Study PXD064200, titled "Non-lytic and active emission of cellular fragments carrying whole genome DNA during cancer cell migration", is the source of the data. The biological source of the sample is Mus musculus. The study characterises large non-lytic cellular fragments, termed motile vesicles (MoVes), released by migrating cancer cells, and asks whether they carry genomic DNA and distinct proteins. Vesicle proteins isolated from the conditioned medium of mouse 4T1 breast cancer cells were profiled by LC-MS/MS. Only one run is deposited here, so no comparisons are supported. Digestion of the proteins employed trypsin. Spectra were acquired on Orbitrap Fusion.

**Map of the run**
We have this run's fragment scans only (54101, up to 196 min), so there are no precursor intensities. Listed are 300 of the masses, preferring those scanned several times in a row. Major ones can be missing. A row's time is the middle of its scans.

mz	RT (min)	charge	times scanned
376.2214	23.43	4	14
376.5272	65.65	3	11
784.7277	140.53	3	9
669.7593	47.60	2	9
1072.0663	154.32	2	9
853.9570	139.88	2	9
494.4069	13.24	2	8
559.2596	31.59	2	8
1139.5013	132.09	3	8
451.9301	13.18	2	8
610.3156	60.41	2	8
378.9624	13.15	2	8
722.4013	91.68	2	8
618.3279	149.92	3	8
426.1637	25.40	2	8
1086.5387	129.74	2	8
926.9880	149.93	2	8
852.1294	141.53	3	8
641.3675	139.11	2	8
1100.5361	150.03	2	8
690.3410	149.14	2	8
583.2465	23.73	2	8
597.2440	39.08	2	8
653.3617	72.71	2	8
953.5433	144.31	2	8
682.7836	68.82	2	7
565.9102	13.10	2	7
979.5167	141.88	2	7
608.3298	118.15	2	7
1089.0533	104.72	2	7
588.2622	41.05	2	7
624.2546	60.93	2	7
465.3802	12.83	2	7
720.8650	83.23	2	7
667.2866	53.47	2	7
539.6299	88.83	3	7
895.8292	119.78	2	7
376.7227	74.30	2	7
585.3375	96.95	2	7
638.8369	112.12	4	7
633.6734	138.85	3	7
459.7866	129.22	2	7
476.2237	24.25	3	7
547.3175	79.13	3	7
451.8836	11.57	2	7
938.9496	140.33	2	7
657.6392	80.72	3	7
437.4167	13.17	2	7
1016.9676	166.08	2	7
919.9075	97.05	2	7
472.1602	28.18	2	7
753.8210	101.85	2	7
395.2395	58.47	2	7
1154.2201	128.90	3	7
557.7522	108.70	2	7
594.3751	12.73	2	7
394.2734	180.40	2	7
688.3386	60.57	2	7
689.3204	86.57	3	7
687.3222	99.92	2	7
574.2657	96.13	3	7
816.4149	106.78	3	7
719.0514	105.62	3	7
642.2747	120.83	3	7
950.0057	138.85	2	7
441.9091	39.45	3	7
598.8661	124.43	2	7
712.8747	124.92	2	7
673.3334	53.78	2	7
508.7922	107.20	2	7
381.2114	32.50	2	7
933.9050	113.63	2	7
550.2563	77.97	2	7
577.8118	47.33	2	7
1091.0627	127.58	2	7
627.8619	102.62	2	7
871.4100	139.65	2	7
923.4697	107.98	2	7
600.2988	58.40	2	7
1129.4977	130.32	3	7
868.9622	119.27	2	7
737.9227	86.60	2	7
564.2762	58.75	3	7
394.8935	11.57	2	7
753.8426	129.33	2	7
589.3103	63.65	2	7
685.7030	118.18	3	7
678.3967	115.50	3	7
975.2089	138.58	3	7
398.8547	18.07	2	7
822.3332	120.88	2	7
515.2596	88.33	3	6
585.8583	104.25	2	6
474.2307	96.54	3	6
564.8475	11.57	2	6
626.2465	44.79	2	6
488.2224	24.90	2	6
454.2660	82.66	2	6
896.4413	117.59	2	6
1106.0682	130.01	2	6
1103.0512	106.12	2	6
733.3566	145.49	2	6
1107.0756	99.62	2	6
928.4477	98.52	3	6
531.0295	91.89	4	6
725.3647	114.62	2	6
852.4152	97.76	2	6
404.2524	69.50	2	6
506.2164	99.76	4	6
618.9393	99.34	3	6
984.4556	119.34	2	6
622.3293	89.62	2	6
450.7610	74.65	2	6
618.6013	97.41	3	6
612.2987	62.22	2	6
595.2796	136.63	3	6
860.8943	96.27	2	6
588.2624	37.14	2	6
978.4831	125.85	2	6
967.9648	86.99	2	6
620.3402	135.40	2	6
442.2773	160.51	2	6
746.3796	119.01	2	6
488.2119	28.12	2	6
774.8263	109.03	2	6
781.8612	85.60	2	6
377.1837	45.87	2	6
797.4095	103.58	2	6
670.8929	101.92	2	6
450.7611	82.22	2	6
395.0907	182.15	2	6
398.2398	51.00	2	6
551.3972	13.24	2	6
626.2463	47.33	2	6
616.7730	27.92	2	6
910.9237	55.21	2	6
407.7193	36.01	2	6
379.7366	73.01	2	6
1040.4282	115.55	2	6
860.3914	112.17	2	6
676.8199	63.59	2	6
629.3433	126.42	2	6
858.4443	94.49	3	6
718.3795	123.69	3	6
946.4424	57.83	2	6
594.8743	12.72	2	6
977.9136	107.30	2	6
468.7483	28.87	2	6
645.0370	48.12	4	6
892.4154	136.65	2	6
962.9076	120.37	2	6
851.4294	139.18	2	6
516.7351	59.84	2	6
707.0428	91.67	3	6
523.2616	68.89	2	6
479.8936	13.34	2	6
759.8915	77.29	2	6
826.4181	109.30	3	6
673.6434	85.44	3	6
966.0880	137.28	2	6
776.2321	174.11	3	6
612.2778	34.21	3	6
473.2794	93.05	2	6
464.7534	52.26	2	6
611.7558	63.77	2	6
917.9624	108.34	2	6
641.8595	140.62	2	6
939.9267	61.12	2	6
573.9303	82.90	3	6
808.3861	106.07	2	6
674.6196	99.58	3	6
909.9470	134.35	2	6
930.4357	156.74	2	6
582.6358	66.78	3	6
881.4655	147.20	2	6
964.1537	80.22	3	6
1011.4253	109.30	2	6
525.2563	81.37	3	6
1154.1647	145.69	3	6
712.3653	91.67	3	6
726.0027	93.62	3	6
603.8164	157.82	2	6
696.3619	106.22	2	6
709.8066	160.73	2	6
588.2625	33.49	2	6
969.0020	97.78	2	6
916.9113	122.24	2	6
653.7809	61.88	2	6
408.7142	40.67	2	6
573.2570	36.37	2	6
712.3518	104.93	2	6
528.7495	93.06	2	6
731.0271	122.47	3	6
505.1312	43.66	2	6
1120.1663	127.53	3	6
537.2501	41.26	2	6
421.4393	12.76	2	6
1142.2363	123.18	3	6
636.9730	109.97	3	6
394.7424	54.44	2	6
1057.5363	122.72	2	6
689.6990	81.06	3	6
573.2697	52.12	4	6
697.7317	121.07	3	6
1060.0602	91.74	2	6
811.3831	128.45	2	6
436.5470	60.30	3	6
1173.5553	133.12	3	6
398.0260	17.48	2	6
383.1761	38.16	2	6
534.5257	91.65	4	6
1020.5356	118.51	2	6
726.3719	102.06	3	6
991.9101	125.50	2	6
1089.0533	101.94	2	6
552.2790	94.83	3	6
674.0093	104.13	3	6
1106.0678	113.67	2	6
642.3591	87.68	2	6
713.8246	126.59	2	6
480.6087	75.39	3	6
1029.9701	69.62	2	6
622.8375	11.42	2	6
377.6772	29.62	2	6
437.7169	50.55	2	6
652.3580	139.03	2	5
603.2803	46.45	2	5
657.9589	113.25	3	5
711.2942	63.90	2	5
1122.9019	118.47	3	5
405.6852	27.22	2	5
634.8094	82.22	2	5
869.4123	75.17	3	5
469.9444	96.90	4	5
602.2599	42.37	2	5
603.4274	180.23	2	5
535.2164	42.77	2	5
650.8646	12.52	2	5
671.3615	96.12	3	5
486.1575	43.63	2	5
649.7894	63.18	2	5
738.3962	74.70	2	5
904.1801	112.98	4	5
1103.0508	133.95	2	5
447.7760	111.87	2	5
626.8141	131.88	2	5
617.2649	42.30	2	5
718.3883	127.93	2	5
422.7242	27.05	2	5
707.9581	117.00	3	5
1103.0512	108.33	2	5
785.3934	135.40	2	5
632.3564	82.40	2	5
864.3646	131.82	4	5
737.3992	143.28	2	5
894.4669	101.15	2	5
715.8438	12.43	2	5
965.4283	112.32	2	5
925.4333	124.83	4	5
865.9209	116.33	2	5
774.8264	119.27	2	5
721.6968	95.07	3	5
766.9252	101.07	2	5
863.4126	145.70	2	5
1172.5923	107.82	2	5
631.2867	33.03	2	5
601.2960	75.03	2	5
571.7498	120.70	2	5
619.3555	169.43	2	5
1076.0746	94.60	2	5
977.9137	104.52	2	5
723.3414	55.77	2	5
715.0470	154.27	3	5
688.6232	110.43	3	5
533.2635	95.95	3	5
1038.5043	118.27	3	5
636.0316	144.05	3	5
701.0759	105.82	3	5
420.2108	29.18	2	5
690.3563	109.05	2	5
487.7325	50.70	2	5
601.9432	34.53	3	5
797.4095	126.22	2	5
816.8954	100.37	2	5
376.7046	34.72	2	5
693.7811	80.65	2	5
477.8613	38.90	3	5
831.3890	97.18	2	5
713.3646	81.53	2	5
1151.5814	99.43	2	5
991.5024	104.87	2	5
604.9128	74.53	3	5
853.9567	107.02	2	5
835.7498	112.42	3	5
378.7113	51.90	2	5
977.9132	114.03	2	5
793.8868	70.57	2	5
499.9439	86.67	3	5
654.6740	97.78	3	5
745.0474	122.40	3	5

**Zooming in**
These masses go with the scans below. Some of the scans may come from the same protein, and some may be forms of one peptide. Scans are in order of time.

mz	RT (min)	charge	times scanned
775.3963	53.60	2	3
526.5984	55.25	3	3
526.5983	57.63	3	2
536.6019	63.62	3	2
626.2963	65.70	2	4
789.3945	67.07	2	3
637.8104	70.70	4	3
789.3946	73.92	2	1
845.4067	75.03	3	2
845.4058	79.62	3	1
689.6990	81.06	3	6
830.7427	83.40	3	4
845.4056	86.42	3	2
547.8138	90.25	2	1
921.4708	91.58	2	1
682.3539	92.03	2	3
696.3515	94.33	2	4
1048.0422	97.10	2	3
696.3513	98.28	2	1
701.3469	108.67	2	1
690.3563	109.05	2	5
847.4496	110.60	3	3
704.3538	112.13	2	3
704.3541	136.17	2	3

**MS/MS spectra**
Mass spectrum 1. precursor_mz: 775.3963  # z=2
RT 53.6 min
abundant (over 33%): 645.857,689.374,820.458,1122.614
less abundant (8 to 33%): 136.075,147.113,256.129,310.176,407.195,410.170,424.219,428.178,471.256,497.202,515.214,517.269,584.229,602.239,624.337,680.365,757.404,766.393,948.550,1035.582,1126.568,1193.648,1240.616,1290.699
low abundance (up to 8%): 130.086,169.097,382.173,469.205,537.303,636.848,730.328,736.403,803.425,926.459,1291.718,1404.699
Candidate sequences:
1) GDSPASSKPVSINYK, 0.99
Explained peaks: 820.46 = y7 | 689.37 = y13++ | 645.86 = y12++ | 1122.61 = y10 | 766.39 = prec-H2O++ | 424.22 = y3 | 310.18 = y2 | 624.34 = y5 | 1035.58 = y9 | 948.55 = y8 | 1193.65 = y11 | 147.11 = y1 | 1240.62 = b13 | 1290.70 = y12 | 471.26 = PASSK internal | 256.13 = SPA internal | 1126.57 = b12 | 602.24 = b7 | 407.20 = y3-NH3 | 497.20 = b6-H2O | 680.37 = y13-H2O++ | 136.08 = imm Y | 410.17 = b5-H2O | 584.23 = b7-H2O | 515.21 = b6 | 428.18 = b5 | 926.46 = b10 | 803.43 = y7-NH3 | 130.09 = y1-NH3 | 537.30 = y4 | 636.85 = y12-H2O++ | 169.10 = PA internal | 730.33 = b8

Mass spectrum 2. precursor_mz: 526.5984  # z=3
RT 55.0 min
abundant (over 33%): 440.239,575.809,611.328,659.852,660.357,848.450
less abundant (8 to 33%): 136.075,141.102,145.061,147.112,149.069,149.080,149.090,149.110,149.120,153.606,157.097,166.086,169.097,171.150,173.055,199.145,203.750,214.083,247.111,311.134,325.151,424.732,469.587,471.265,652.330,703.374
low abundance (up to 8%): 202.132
Relative to scan 1, the neutral mass is about 28.00 Da heavier. Shared peaks include scan 1's y1. Moved by the same mass, divided by the ion's charge: that scan's y5 to 652.33, y7 to 848.45, y12++ to 659.85, y13++ to 703.37.
Candidate sequences:
1) GDSPASSKPVS[+27.9949]INYK, 0.85
2) other, 0.15
Explained peaks: 848.45 = y7 | 440.24 = y12+++ | 611.33 = y11++ | 660.36 = y12++ isotope | 659.85 = y12++ | 575.81 = y10++ | 424.73 = y7++ | 652.33 = y5 | 703.37 = y13++ | 141.10 = PA-CO internal | 173.06 = b2 | 147.11 = y1 | 136.08 = imm Y | 169.10 = PA internal | 145.06 = a2

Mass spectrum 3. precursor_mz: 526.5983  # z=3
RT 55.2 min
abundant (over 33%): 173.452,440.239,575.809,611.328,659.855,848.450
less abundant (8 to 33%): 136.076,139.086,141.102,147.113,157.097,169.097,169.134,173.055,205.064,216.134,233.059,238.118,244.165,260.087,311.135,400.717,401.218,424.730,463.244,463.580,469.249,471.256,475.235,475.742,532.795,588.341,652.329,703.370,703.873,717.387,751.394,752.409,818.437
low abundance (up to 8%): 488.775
Same precursor as scan 2 and at about the same time. Recurring here: scan 2's y5, y7, y7++, y10++, y11++, y12++, y12+++ and y13++.
Candidate sequences:
1) GDSPASSKPVS[+27.9949]INYK, 0.85
2) other, 0.15
Explained peaks: 440.24 = y12+++ | 848.45 = y7 | 659.86 = y12++ | 611.33 = y11++ | 575.81 = y10++ | 424.73 = y7++ | 703.87 = y13++ isotope | 652.33 = y5 | 703.37 = y13++ | 173.06 = b2 | 471.26 = PASSK internal | 751.39 = y6 | 469.25 = y13+++ | 147.11 = y1 | 216.13 = SK internal | 141.10 = PA-CO internal | 260.09 = b3 | 136.08 = imm Y | 169.10 = PA internal | 488.78 = y8++

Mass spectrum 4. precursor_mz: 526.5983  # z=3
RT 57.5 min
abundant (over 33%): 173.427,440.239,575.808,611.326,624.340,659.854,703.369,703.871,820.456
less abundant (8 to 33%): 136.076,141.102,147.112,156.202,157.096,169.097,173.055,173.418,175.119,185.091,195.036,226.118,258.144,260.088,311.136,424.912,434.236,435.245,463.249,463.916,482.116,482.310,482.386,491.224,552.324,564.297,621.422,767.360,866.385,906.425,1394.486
Candidate sequences:
1) GDSPAS[+27.9949]SKPVSINYK, 0.45
2) GDSPASS[+27.9949]KPVSINYK, 0.45
Explained peaks for the first candidate: 440.24 = y12+++ | 659.85 = y12++ | 820.46 = y7 | 611.33 = y11++ | 624.34 = y5 | 703.87 = y13++ isotope | 575.81 = y10++ | 703.37 = y13++ | 147.11 = y1 | 157.10 = SP-CO internal | 136.08 = imm Y | 260.09 = b3 | 173.06 = b2 | 141.10 = PA-CO internal | 185.09 = SP internal | 169.10 = PA internal

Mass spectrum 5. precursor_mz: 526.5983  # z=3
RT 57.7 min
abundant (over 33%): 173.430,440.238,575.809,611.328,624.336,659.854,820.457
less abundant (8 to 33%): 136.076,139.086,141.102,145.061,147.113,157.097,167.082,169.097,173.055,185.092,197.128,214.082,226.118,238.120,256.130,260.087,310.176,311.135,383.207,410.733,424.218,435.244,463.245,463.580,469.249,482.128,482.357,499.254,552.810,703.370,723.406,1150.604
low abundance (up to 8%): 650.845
Candidate sequences:
1) GDSPAS[+27.9949]SKPVSINYK, 0.45
2) GDSPASS[+27.9949]KPVSINYK, 0.45
Explained peaks for the first candidate: 611.33 = y11++ | 440.24 = y12+++ | 659.85 = y12++ | 820.46 = y7 | 624.34 = y5 | 575.81 = y10++ | 173.06 = b2 | 703.37 = y13++ | 723.41 = y6 | 410.73 = y7++ | 310.18 = y2 | 424.22 = y3 | 147.11 = y1 | 260.09 = b3 | 469.25 = y13+++ | 169.10 = PA internal | 141.10 = PA-CO internal | 1150.60 = y10 | 256.13 = SPA internal | 157.10 = SP-CO internal | 185.09 = SP internal | 136.08 = imm Y | 499.25 = PAS[+27.9949]SK internal | 238.12 = SPA-H2O internal | 197.13 = PV internal | 167.08 = SP-H2O internal | 145.06 = a2 | 650.85 = y12-H2O++

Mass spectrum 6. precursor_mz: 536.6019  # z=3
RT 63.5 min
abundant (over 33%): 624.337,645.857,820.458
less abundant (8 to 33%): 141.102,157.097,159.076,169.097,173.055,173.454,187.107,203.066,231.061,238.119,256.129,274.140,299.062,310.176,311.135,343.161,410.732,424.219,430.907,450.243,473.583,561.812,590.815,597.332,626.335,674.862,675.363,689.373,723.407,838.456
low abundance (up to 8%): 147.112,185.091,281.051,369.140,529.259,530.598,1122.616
Candidate sequences: unidentified

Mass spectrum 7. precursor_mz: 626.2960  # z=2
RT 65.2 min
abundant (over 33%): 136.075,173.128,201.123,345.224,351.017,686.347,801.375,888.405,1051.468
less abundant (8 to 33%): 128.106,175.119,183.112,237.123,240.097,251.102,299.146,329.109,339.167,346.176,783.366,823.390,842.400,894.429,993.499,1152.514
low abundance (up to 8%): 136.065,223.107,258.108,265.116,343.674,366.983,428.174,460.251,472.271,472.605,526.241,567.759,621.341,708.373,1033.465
Candidate sequences:
1) VTYSS[+27.9949]PEDGIR, 0.90
Explained peaks: 888.41 = y8 | 1051.47 = y9 | 136.08 = imm Y | 686.35 = y6 | 801.38 = y7 | 173.13 = a2 | 345.22 = y3 | 201.12 = b2 | 237.12 = TY-CO internal | 1152.51 = y10 | 346.18 = b3-H2O | 251.10 = YS internal | 175.12 = y1 | 783.37 = y7-H2O | 183.11 = b2-H2O | 460.25 = y4 | 265.12 = TY internal | 526.24 = y9++ | 567.76 = y10-H2O++ | 223.11 = YS-CO internal | 343.67 = y6++ | 1033.47 = y9-H2O

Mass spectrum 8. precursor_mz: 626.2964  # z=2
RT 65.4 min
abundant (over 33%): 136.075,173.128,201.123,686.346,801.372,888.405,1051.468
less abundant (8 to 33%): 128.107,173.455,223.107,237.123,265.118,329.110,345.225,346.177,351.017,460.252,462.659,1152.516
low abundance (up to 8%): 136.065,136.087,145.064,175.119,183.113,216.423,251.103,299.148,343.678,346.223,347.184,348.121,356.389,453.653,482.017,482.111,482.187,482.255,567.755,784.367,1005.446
Same precursor as scan 7 and at about the same time. Recurring here: that scan's y3, y4, y6, y6++, y7, y8, y9 and y10.
Candidate sequences:
1) VTYSS[+27.9949]PEDGIR, 0.90
Explained peaks: 888.41 = y8 | 1051.47 = y9 | 136.08 = imm Y | 686.35 = y6 | 801.37 = y7 | 173.13 = a2 | 201.12 = b2 | 345.23 = y3 | 1152.52 = y10 | 237.12 = TY-CO internal | 346.18 = b3-H2O | 460.25 = y4 | 223.11 = YS-CO internal | 265.12 = TY internal | 251.10 = YS internal | 183.11 = b2-H2O | 343.68 = y6++ | 567.76 = y10-H2O++ | 175.12 = y1

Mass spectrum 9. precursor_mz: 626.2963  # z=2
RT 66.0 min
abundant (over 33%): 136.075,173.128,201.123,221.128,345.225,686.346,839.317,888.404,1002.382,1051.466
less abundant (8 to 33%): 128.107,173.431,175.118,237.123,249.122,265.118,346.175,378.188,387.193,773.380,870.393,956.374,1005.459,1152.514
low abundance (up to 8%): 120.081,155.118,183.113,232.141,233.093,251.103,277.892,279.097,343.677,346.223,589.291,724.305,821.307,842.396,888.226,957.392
Same precursor as scan 8. A modification may sit on another residue here, which would move the fragments between the two sites. The peaks in common include scan 8's b2, y1, y3, y6, y6++, y8, y9 and y10.
Candidate sequences:
1) VTYS[+27.9949]SPEDGIR, 0.90
Explained peaks: 1051.47 = y9 | 888.40 = y8 | 136.08 = imm Y | 686.35 = y6 | 173.13 = a2 | 201.12 = b2 | 345.23 = y3 | 773.38 = y7 | 237.12 = TY-CO internal | 1152.51 = y10 | 870.39 = y8-H2O | 175.12 = y1 | 387.19 = y7++ | 265.12 = TY internal | 346.18 = b3-H2O | 378.19 = y7-H2O++ | 183.11 = b2-H2O | 343.68 = y6++ | 251.10 = YS[+27.9949]-CO internal | 279.10 = YS[+27.9949] internal | 589.29 = y5

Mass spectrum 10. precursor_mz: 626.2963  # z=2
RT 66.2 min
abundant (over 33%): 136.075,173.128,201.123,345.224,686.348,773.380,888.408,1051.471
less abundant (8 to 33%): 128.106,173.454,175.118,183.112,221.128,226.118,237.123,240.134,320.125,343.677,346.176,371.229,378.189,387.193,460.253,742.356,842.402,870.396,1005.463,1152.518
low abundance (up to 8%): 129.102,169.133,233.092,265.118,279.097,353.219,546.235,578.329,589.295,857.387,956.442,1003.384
The same precursor as scan 9 and at about the same time. The peaks in common include scan 9's y5, y6, y6++, y7, y7++, y8, y9 and y10.
Candidate sequences:
1) VTYS[+27.9949]SPEDGIR, 0.90
Explained peaks: 1051.47 = y9 | 888.41 = y8 | 686.35 = y6 | 136.08 = imm Y | 173.13 = a2 | 201.12 = b2 | 345.22 = y3 | 773.38 = y7 | 237.12 = TY-CO internal | 1152.52 = y10 | 870.40 = y8-H2O | 343.68 = y6++ | 175.12 = y1 | 378.19 = y7-H2O++ | 387.19 = y7++ | 460.25 = y4 | 183.11 = b2-H2O | 346.18 = b3-H2O | 265.12 = TY internal | 589.30 = y5 | 279.10 = YS[+27.9949] internal

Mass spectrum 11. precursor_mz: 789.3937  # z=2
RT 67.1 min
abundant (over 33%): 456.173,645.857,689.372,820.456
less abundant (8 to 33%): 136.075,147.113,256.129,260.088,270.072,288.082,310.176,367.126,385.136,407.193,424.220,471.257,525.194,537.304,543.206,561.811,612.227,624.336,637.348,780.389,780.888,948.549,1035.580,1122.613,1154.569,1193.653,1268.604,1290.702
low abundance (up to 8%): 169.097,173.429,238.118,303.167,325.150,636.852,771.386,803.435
Relative to scan 1, the neutral mass is about 27.99 Da heavier. Shared peaks include that scan's y7, y8, y9, y10, y11, y12, y12++ and y13++. Moved by the same mass: that scan's b5 to 456.17, b6 to 543.21, b12 to 1154.57, b13 to 1268.60.
Candidate sequences:
1) [+27.9949]-GDSPASSKPVSINYK, 0.90
Explained peaks: 820.46 = y7 | 645.86 = y12++ | 689.37 = y13++ | 456.17 = b5 | 780.89 = prec-NH3++ | 1122.61 = y10 | 424.22 = y3 | 310.18 = y2 | 1035.58 = y9 | 780.39 = prec-H2O++ | 367.13 = b4-H2O | 385.14 = b4 | 624.34 = y5 | 948.55 = y8 | 1290.70 = y12 | 147.11 = y1 | 1193.65 = y11 | 471.26 = PASSK internal | 136.08 = imm Y | 1268.60 = b13 | 288.08 = b3 | 260.09 = a3 | 612.23 = b7-H2O | 256.13 = SPA internal | 543.21 = b6 | 525.19 = b6-H2O | 270.07 = b3-H2O | 537.30 = y4 | 561.81 = y10++ | 637.35 = y12-NH3++ | 1154.57 = b12 | 407.19 = y3-NH3 | 169.10 = PA internal | 636.85 = y12-H2O++ | 238.12 = SPA-H2O internal | 803.44 = y7-NH3 | 303.17 = SSK internal

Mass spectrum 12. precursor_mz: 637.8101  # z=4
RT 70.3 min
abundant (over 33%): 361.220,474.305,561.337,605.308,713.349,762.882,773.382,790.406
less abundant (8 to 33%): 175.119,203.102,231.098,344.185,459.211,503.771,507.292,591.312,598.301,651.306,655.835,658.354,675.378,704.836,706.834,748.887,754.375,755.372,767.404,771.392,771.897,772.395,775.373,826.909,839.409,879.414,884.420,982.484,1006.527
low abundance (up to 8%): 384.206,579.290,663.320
Candidate sequences: no reliable match

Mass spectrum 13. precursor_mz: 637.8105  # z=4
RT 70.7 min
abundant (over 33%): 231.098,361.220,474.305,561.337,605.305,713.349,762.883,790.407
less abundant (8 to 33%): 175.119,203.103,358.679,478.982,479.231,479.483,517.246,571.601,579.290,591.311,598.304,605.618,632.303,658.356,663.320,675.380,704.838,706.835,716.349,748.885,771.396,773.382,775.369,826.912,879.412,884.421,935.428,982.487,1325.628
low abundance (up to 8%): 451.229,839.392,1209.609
Candidate sequences:
1) TEIDK[+58.0055]PSQMQVTDVQDNSISVR, 0.35
2) other, 0.65
Explained peaks: 361.22 = y3 | 474.31 = y4 | 790.41 = y7 | 561.34 = y5 | 231.10 = b2 | 773.38 = y20+++ | 675.38 = y6 | 203.10 = a2 | 175.12 = y1 | 479.23 = b8++ | 658.36 = y6-NH3

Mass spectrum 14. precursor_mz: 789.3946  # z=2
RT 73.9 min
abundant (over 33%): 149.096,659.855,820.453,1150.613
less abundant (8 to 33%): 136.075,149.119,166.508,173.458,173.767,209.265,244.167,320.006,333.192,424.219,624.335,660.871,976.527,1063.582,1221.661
Same precursor as scan 11, but 7 min later. A modification may sit on another residue here, which would move the fragments between the two sites. The peaks in common include scan 11's y3, y5 and y7.
Candidate sequences:
1) GDSPASS[+27.9949]KPVSINYK, 0.55
2) GDSPASSK[+27.9949]PVSINYK, 0.30
3) other, 0.15
Explained peaks for the first candidate: 820.45 = y7 | 659.86 = y12++ | 1150.61 = y10 | 624.34 = y5 | 1063.58 = y9 | 1221.66 = y11 | 424.22 = y3 | 136.08 = imm Y

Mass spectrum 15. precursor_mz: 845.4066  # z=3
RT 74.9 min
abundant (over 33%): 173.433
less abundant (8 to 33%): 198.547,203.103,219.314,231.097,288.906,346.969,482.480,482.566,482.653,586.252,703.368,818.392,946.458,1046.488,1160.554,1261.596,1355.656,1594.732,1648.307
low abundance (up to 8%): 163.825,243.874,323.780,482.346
Candidate sequences:
1) TEIDKPSQM[+15.9949]QVTDVQDNS[+27.9949]ISVR, 0.15
2) TEIDKPSQM[+15.9949]QVTDVQDNSIS[+27.9949]VR, 0.15
3) TEIDKP[+15.9949]SQMQVTDVQDNS[+27.9949]ISVR, 0.05
4) other, 0.65
Explained peaks for the first candidate: 1261.60 = y11 | 946.46 = y8 | 1160.55 = y10 | 818.39 = y7 | 231.10 = b2 | 703.37 = y6 | 1046.49 = b9 | 203.10 = a2

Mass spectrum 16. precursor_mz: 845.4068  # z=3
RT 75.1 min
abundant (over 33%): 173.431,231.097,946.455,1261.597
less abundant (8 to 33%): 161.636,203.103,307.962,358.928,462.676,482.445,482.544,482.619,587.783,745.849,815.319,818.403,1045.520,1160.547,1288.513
Candidate sequences:
1) TEIDKPSQM[+15.9949]QVTDVQDNS[+27.9949]ISVR, 0.15
2) TEIDKPSQM[+15.9949]QVTDVQDNSIS[+27.9949]VR, 0.15
3) other, 0.70
Explained peaks for the first candidate: 946.46 = y8 | 1261.60 = y11 | 231.10 = b2 | 1160.55 = y10 | 818.40 = y7 | 203.10 = a2 | 1045.52 = y9 | 587.78 = b10++

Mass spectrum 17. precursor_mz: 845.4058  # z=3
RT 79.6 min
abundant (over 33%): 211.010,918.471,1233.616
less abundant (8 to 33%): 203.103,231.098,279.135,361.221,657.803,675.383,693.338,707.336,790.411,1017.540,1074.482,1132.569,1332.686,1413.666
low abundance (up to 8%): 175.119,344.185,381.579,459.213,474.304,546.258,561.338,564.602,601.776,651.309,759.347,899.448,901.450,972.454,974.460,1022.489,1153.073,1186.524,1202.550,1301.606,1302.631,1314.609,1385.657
Candidate sequences:
1) TEIDKPS[+27.9949]QM[+15.9949]QVTDVQDNSISVR, 0.60
2) TEIDKP[+15.9949]S[+27.9949]QMQVTDVQDNSISVR, 0.25
3) other, 0.15
Explained peaks for the first candidate: 918.47 = y8 | 1233.62 = y11 | 231.10 = b2 | 790.41 = y7 | 1132.57 = y10 | 1017.54 = y9 | 675.38 = y6 | 203.10 = a2 | 361.22 = y3 | 1332.69 = y12 | 1074.48 = b9 | 1202.55 = b10 | 974.46 = y17++ | 601.78 = b10++ | 901.45 = y8-NH3 | 1301.61 = b11 | 175.12 = y1 | 459.21 = b4 | 759.35 = b13++ | 344.19 = b3 | 561.34 = y5 | 651.31 = b11++ | 474.30 = y4

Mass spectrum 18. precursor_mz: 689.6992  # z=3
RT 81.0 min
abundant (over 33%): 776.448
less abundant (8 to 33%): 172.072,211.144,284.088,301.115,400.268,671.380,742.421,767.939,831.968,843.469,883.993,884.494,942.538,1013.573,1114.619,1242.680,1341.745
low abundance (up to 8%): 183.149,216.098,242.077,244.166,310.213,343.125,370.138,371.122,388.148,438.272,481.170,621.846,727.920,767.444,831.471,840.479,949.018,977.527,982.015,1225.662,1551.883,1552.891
Candidate sequences:
1) NGESQPLVQTAVTNIDRPK, 0.99
Explained peaks: 776.45 = y14++ | 301.12 = b3 | 884.49 = y16++ isotope | 843.47 = y7 | 1242.68 = y11 | 883.99 = y16++ | 1114.62 = y10 | 172.07 = b2 | 831.97 = y15-NH3++ | 942.54 = y8 | 1013.57 = y9 | 284.09 = b3-NH3 | 671.38 = y12++ | 400.27 = y3 | 211.14 = PL internal | 1341.75 = y12 | 742.42 = y6 | 767.94 = y14-NH3++ | 216.10 = SQ internal | 310.21 = PLV internal | 183.15 = PL-CO internal | 371.12 = b4-NH3 | 1552.89 = y14 isotope | 388.15 = b4 | 1551.88 = y14 | 840.48 = y15++ | 438.27 = QPLV internal | 831.47 = y15-H2O++ | 621.85 = y11++ | 370.14 = b4-H2O | 244.17 = y2 | 767.44 = y14-H2O++ | 727.92 = y13++ | 1225.66 = y11-NH3

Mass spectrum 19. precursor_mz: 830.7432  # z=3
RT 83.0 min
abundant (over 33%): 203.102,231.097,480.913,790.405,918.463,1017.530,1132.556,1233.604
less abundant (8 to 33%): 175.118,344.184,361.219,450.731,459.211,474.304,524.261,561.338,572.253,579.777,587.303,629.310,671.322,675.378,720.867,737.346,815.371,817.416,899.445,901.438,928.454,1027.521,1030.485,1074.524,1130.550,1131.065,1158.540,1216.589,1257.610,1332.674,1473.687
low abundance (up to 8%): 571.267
Candidate sequences:
1) TEIDKPSQMQVTDVQDNSISVR, 0.99
Explained peaks: 918.46 = y8 | 1233.60 = y11 | 790.41 = y7 | 1132.56 = y10 | 231.10 = b2 | 1017.53 = y9 | 203.10 = a2 | 675.38 = y6 | 361.22 = y3 | 1158.54 = b10 | 1332.67 = y12 | 1030.49 = b9 | 899.45 = b8 | 901.44 = y8-NH3 | 1130.55 = a10 | 579.78 = b10++ | 1257.61 = b11 | 629.31 = b11++ | 175.12 = y1 | 587.30 = b5 | 1216.59 = y11-NH3 | 459.21 = b4 | 561.34 = y5 | 474.30 = y4 | 671.32 = b12-NH3++ | 344.18 = b3 | 572.25 = PSQMQ internal | 450.73 = y8-H2O++ | 737.35 = b13++ | 1473.69 = b13 | 571.27 = b10-NH3++

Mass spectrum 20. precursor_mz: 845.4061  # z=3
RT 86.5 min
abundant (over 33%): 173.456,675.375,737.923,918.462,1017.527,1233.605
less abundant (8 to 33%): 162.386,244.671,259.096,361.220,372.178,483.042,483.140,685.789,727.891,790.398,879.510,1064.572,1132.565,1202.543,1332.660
Candidate sequences:
1) [+27.9949]-TEIDKPSQM[+15.9949]QVTDVQDNSISVR, 0.20
2) [+27.9949]-TEIDKP[+15.9949]SQMQVTDVQDNSISVR, 0.10
3) T[+27.9949]EIDKPSQM[+15.9949]QVTDVQDNSISVR, 0.05
4) other, 0.65
Explained peaks for the first candidate: 1233.61 = y11 | 918.46 = y8 | 1017.53 = y9 | 675.38 = y6 | 790.40 = y7 | 1132.57 = y10 | 372.18 = b3 | 361.22 = y3 | 1202.54 = b10 | 1332.66 = y12 | 259.10 = b2

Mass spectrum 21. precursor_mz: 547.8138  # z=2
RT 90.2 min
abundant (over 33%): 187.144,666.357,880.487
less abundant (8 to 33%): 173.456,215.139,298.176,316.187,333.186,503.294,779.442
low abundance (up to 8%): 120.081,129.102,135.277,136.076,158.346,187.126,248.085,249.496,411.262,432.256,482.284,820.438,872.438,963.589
Candidate sequences:
1) TITLYAVTGR, 0.99
Explained peaks: 187.14 = a2 | 880.49 = y8 | 666.36 = y6 | 215.14 = b2 | 503.29 = y5 | 779.44 = y7 | 316.19 = b3 | 298.18 = b3-H2O | 333.19 = y3 | 432.26 = y4 | 411.26 = b4-H2O | 136.08 = imm Y

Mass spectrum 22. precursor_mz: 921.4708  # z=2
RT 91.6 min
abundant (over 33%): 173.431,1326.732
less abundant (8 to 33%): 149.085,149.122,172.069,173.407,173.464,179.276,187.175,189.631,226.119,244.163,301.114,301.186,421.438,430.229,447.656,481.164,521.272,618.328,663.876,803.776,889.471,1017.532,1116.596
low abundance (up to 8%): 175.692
Compared with scan 18, this peptide measures about 225.15 Da lighter. Recurring here: scan 18's b2 and b3. Moved by the same mass: scan 18's y7 to 618.33 (y5 here), y10 to 889.47 (y8 here), y11 to 1017.53 (y9 here), y12 to 1116.60 (y10 here), y14 to 1326.73 (y12 here).
Candidate sequences:
1) NGESQPLVQTAVTNIDR, 0.90
Explained peaks: 1326.73 = y12 | 1017.53 = y9 | 301.11 = b3 | 618.33 = y5 | 663.88 = y12++ | 1116.60 = y10 | 889.47 = y8 | 226.12 = QP internal | 172.07 = b2

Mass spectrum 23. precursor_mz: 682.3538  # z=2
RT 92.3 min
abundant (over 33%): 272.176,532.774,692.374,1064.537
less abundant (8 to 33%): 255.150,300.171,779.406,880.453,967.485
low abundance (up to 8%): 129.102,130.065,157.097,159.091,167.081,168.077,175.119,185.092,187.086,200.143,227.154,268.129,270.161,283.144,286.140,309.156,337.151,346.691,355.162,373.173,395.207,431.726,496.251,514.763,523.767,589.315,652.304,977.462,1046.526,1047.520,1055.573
Candidate sequences:
1) WLPSTSPVTGYR, 0.99
Explained peaks: 1064.54 = y10 | 532.77 = y10++ | 272.18 = a2 | 692.37 = y6 | 967.49 = y9 | 880.45 = y8 | 779.41 = y7 | 300.17 = b2 | 185.09 = PS internal | 268.13 = PST-H2O internal | 373.17 = PSTS internal | 431.73 = y8-H2O++ | 157.10 = PS-CO internal | 523.77 = y10-H2O++ | 159.09 = imm W | 286.14 = PST internal | 346.69 = y6++ | 496.25 = y4 | 589.32 = y11++ | 167.08 = PS-H2O internal | 1047.52 = y10-NH3 | 1046.53 = y10-H2O | 395.21 = y3 | 175.12 = y1

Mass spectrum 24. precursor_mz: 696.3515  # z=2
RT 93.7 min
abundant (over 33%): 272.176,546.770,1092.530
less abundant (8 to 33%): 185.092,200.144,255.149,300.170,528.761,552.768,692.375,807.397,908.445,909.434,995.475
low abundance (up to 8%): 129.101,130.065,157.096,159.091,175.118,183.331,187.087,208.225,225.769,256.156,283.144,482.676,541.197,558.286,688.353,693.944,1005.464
Compared with scan 23, the neutral mass is about 28.00 Da heavier. The peaks in common include that scan's b2, y1 and y6. Shifted by that mass, divided by the ion's charge: that scan's y7 to 807.40, y8 to 908.45, y9 to 995.48, y10 to 1092.53, y10++ to 546.77.
Candidate sequences:
1) WLPSTS[+27.9949]PVTGYR, 0.90
Explained peaks: 1092.53 = y10 | 546.77 = y10++ | 272.18 = a2 | 995.48 = y9 | 908.45 = y8 | 692.38 = y6 | 807.40 = y7 | 185.09 = PS internal | 300.17 = b2 | 157.10 = PS-CO internal | 159.09 = imm W | 175.12 = y1

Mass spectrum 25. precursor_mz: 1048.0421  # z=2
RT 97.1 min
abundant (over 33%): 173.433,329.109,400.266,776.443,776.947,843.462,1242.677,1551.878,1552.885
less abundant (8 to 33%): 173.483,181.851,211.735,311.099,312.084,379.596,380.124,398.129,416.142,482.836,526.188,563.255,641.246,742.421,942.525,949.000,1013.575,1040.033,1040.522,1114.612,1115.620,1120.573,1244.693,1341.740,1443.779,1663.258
Compared with scan 18, the neutral mass is about 27.99 Da heavier. Shared peaks include scan 18's y7, y8, y9, y10, y11, y12, y14 and y14++. Shifted by that mass: scan 18's b3 to 329.11, b4 to 416.14.
Candidate sequences:
1) [+27.9949]-NGESQPLVQTAVTNIDRPK, 0.85
2) other, 0.15
Explained peaks: 1552.89 = y14 isotope | 1551.88 = y14 | 1242.68 = y11 | 329.11 = b3 | 776.95 = y14++ isotope | 776.44 = y14++ | 843.46 = y7 | 400.27 = y3 | 1013.58 = y9 | 1341.74 = y12 | 526.19 = b5-H2O | 1114.61 = y10 | 416.14 = b4 | 398.13 = b4-H2O | 742.42 = y6 | 312.08 = b3-NH3 | 311.10 = b3-H2O | 942.53 = y8 | 641.25 = b6

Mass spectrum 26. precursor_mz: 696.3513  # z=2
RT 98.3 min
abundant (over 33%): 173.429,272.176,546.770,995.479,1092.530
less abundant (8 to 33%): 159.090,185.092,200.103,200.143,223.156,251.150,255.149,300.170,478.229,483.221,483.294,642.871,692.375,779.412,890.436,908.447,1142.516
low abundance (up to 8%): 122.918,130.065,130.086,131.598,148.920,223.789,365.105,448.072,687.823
Candidate sequences:
1) WLPST[+27.9949]SPVTGYR, 0.30
2) WLPSTS[+27.9949]PVTGYR, 0.05
3) other, 0.65
Explained peaks for the first candidate: 1092.53 = y10 | 546.77 = y10++ | 272.18 = a2 | 995.48 = y9 | 692.38 = y6 | 300.17 = b2 | 185.09 = PS internal | 908.45 = y8 | 890.44 = y8-H2O | 159.09 = imm W | 779.41 = y7

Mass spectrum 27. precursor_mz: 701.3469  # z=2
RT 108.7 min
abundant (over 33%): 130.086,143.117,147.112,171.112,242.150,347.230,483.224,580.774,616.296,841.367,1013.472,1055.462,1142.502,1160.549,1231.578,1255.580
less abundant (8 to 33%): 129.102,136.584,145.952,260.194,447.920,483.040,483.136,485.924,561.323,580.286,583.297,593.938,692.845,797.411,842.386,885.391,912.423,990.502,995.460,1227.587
Candidate sequences:
1) GLAFTDVDVDSIK + a sodium ion in place of a proton (+21.982 Da) (site open), 0.90
Explained peaks: 143.12 = a2 | 147.11 = y1 | 1055.46 = b10 | 1142.50 = b11 | 1013.47 = y9 | 841.37 = b8 | 347.23 = y3 | 130.09 = y1-NH3 | 616.30 = y11++ | 171.11 = b2 | 242.15 = b3 | 1231.58 = y11 | 1255.58 = b12 | 580.77 = y10++ | 1160.55 = y10 | 1227.59 = a12 | 561.32 = y5 | 129.10 = y1-H2O | 995.46 = y9-H2O | 912.42 = y8 | 260.19 = y2

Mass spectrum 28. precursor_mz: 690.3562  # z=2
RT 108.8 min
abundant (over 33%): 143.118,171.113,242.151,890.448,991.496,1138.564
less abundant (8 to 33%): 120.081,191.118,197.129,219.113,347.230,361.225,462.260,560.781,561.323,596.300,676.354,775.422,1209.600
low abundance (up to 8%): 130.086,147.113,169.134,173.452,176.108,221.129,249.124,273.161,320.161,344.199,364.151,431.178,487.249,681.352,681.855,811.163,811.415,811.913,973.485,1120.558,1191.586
Relative to scan 27, this peptide measures about 21.98 Da lighter. Shared peaks include scan 27's b2, b3, y1, y3 and y5. Moved by the same mass: that scan's y8 to 890.45, y9 to 991.50, y10 to 1138.56, y11 to 1209.60.
Candidate sequences:
1) GLAFTDVDVDSIK, 0.99
Explained peaks: 991.50 = y9 | 143.12 = a2 | 890.45 = y8 | 242.15 = b3 | 1138.56 = y10 | 171.11 = b2 | 775.42 = y7 | 676.35 = y6 | 1209.60 = y11 | 120.08 = imm F | 191.12 = AF-CO internal | 462.26 = y4 | 596.30 = y11-H2O++ | 561.32 = y5 | 347.23 = y3 | 560.78 = y10-H2O++ | 219.11 = AF internal | 681.86 = prec-H2O++ isotope | 681.35 = prec-H2O++ | 221.13 = FT-CO internal | 1120.56 = y10-H2O | 249.12 = FT internal | 147.11 = y1 | 320.16 = AFT internal | 487.25 = y9-H2O++ | 973.49 = y9-H2O | 431.18 = TDVD internal | 1191.59 = y11-H2O | 364.15 = FTD internal | 130.09 = y1-NH3

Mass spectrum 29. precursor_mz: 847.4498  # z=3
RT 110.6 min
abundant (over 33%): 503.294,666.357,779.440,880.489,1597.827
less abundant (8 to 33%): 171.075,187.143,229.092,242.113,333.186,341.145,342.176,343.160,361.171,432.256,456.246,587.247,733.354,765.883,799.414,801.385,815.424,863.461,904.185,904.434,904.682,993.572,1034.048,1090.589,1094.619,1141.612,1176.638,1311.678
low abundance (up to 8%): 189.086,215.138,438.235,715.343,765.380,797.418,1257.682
Relative to scan 21, the neutral mass is about 1445.71 Da heavier. Shared peaks include scan 21's y3, y4, y5, y6, y7 and y8.
Candidate sequences:
1) STATINNIKPGADYTITLYAVTGR, 0.99
Explained peaks: 880.49 = y8 | 666.36 = y6 | 1597.83 = y15 | 779.44 = y7 | 503.29 = y5 | 993.57 = y9 | 343.16 = b4-H2O | 1034.05 = y19++ | 863.46 = y16++ | 1094.62 = y10 | 432.26 = y4 | 242.11 = b3-H2O | 456.25 = b5-H2O | 361.17 = b4 | 799.41 = y15++ | 171.08 = b2-H2O | 342.18 = INN internal | 333.19 = y3 | 815.42 = b8 | 229.09 = NN internal | 187.14 = TI-CO internal | 1090.59 = y20++ | 1176.64 = y22++ | 341.15 = PGAD internal | 765.88 = b15-H2O++ isotope | 765.38 = b15-H2O++ | 797.42 = b8-H2O | 189.09 = b2 | 1257.68 = y11 | 215.14 = TI internal

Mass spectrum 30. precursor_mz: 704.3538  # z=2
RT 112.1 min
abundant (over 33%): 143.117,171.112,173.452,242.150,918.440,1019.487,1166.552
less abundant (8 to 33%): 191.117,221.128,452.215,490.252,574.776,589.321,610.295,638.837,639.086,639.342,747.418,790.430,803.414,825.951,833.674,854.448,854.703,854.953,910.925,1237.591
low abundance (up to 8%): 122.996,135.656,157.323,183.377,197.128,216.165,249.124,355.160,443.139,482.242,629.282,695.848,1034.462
Relative to scan 28, this peptide measures about 28.00 Da heavier. The peaks in common include scan 28's b2 and b3. Moved by the same mass: scan 28's y4 to 490.25, y5 to 589.32, y7 to 803.41, y9 to 1019.49, y10 to 1166.55.
Candidate sequences:
1) GLAFTDVDVDS[+27.9949]IK, 0.85
2) other, 0.15
Explained peaks: 1019.49 = y9 | 143.12 = a2 | 242.15 = b3 | 1166.55 = y10 | 171.11 = b2 | 803.41 = y7 | 1237.59 = y11 | 589.32 = y5 | 490.25 = y4 | 610.30 = y11-H2O++ | 574.78 = y10-H2O++ | 221.13 = FT-CO internal | 695.85 = prec-NH3++ | 249.12 = FT internal

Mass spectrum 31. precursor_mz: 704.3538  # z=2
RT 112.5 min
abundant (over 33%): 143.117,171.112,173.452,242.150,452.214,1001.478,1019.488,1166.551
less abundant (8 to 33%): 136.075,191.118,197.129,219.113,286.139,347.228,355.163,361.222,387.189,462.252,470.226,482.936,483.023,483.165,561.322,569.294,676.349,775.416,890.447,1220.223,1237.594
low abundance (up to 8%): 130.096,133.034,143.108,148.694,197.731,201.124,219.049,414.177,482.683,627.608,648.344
Same precursor as scan 30 and at about the same time. A modification may sit on another residue here, which would move the fragments between the two sites. The peaks in common include that scan's b2, b3, y9, y10 and y11.
Candidate sequences:
1) GLAFT[+27.9949]DVDVDSIK, 0.90
Explained peaks: 1001.48 = y9-H2O | 143.12 = a2 | 242.15 = b3 | 1166.55 = y10 | 171.11 = b2 | 1019.49 = y9 | 1237.59 = y11 | 890.45 = y8 | 676.35 = y6 | 191.12 = AF-CO internal | 775.42 = y7 | 462.25 = y4 | 347.23 = y3 | 219.11 = AF internal | 561.32 = y5 | 201.12 = SI internal

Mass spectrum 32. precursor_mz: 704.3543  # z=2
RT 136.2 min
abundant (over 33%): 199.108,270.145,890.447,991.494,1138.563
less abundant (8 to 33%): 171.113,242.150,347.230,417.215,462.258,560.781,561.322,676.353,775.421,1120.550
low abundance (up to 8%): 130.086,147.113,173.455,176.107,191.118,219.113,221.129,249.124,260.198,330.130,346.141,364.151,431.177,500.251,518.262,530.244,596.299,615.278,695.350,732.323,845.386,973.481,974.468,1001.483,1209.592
The same precursor as scan 31, but 24 min later. A modification may sit on another residue here, which would move the fragments between the two sites. Shared peaks include that scan's y3, y4, y5, y6, y7 and y8.
Candidate sequences:
1) [+27.9949]-GLAFTDVDVDSIK, 0.90
Explained peaks: 270.15 = b3 | 991.49 = y9 | 890.45 = y8 | 1138.56 = y10 | 199.11 = b2 | 171.11 = a2 | 676.35 = y6 | 775.42 = y7 | 417.22 = b4 | 462.26 = y4 | 347.23 = y3 | 561.32 = y5 | 242.15 = a3 | 1120.55 = y10-H2O | 560.78 = y10-H2O++ | 249.12 = FT internal | 518.26 = b5 | 147.11 = y1 | 191.12 = AF-CO internal | 695.35 = prec-H2O++ | 596.30 = y11-H2O++ | 221.13 = FT-CO internal | 260.20 = y2 | 330.13 = DVD internal | 973.48 = y9-H2O | 364.15 = FTD internal | 615.28 = b6-H2O | 500.25 = b5-H2O | 431.18 = TDVD internal | 130.09 = y1-NH3 | 974.47 = y9-NH3 | 219.11 = AF internal | 1209.59 = y11 | 346.14 = FTD-H2O internal

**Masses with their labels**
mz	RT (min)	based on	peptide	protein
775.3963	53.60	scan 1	GDSPASSKPVSINYK	Fn1
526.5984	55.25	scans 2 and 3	GDSPASSKPVS[+27.9949]INYK	Fn1
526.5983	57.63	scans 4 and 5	GDSPAS[+27.9949]SKPVSINYK (site uncertain)	Fn1
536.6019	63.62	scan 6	no label	-
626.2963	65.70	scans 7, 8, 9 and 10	VTYS[+27.9949]SPEDGIR	Fn1
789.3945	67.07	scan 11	[+27.9949]-GDSPASSKPVSINYK	Fn1
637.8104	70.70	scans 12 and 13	TEIDK[+58.0055]PSQMQVTDVQDNSISVR (only a guess)	Fn1, if the peptide is right
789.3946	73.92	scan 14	GDSPASS[+27.9949]KPVSINYK (site uncertain)	Fn1
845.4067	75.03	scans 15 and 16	TEIDKPSQM[+15.9949]QVTDVQDNS[+27.9949]ISVR (only a guess)	Fn1, if the peptide is right
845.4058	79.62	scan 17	TEIDKPS[+27.9949]QM[+15.9949]QVTDVQDNSISVR (site uncertain)	Fn1
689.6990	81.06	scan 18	NGESQPLVQTAVTNIDRPK	Fn1
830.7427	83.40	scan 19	TEIDKPSQMQVTDVQDNSISVR	Fn1
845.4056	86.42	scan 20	[+27.9949]-TEIDKPSQM[+15.9949]QVTDVQDNSISVR (only a guess)	Fn1, if the peptide is right
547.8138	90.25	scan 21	TITLYAVTGR	Fn1
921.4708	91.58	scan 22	NGESQPLVQTAVTNIDR	Fn1
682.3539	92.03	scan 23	WLPSTSPVTGYR	Fn1
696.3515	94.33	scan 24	WLPSTS[+27.9949]PVTGYR	Fn1
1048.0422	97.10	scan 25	[+27.9949]-NGESQPLVQTAVTNIDRPK	Fn1
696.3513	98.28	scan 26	WLPST[+27.9949]SPVTGYR (only a guess)	Fn1, if the peptide is right
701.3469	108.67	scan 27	GLAFTDVDVDSIK + a sodium ion in place of a proton (+21.982 Da) (site open)	Fn1
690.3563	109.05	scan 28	GLAFTDVDVDSIK	Fn1
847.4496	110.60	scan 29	STATINNIKPGADYTITLYAVTGR	Fn1
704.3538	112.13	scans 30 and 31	GLAFT[+27.9949]DVDVDSIK	Fn1
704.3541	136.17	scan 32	[+27.9949]-GLAFTDVDVDSIK	Fn1

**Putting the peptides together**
- Scans 1, 2, 3, 4, 5, 7, 8, 9, 10, 11, 14, 17, 18, 19, 21, 22, 23, 24, 25, 27, 28, 29, 30, 31 and 32: 9 peptides of Fibronectin (Fn1, P11276). These scans cover residues 1591-1663, 1708-1739 and 1754-1764 of its 2477 residues. Scans 13, 15, 16, 20 and 26 may belong here too.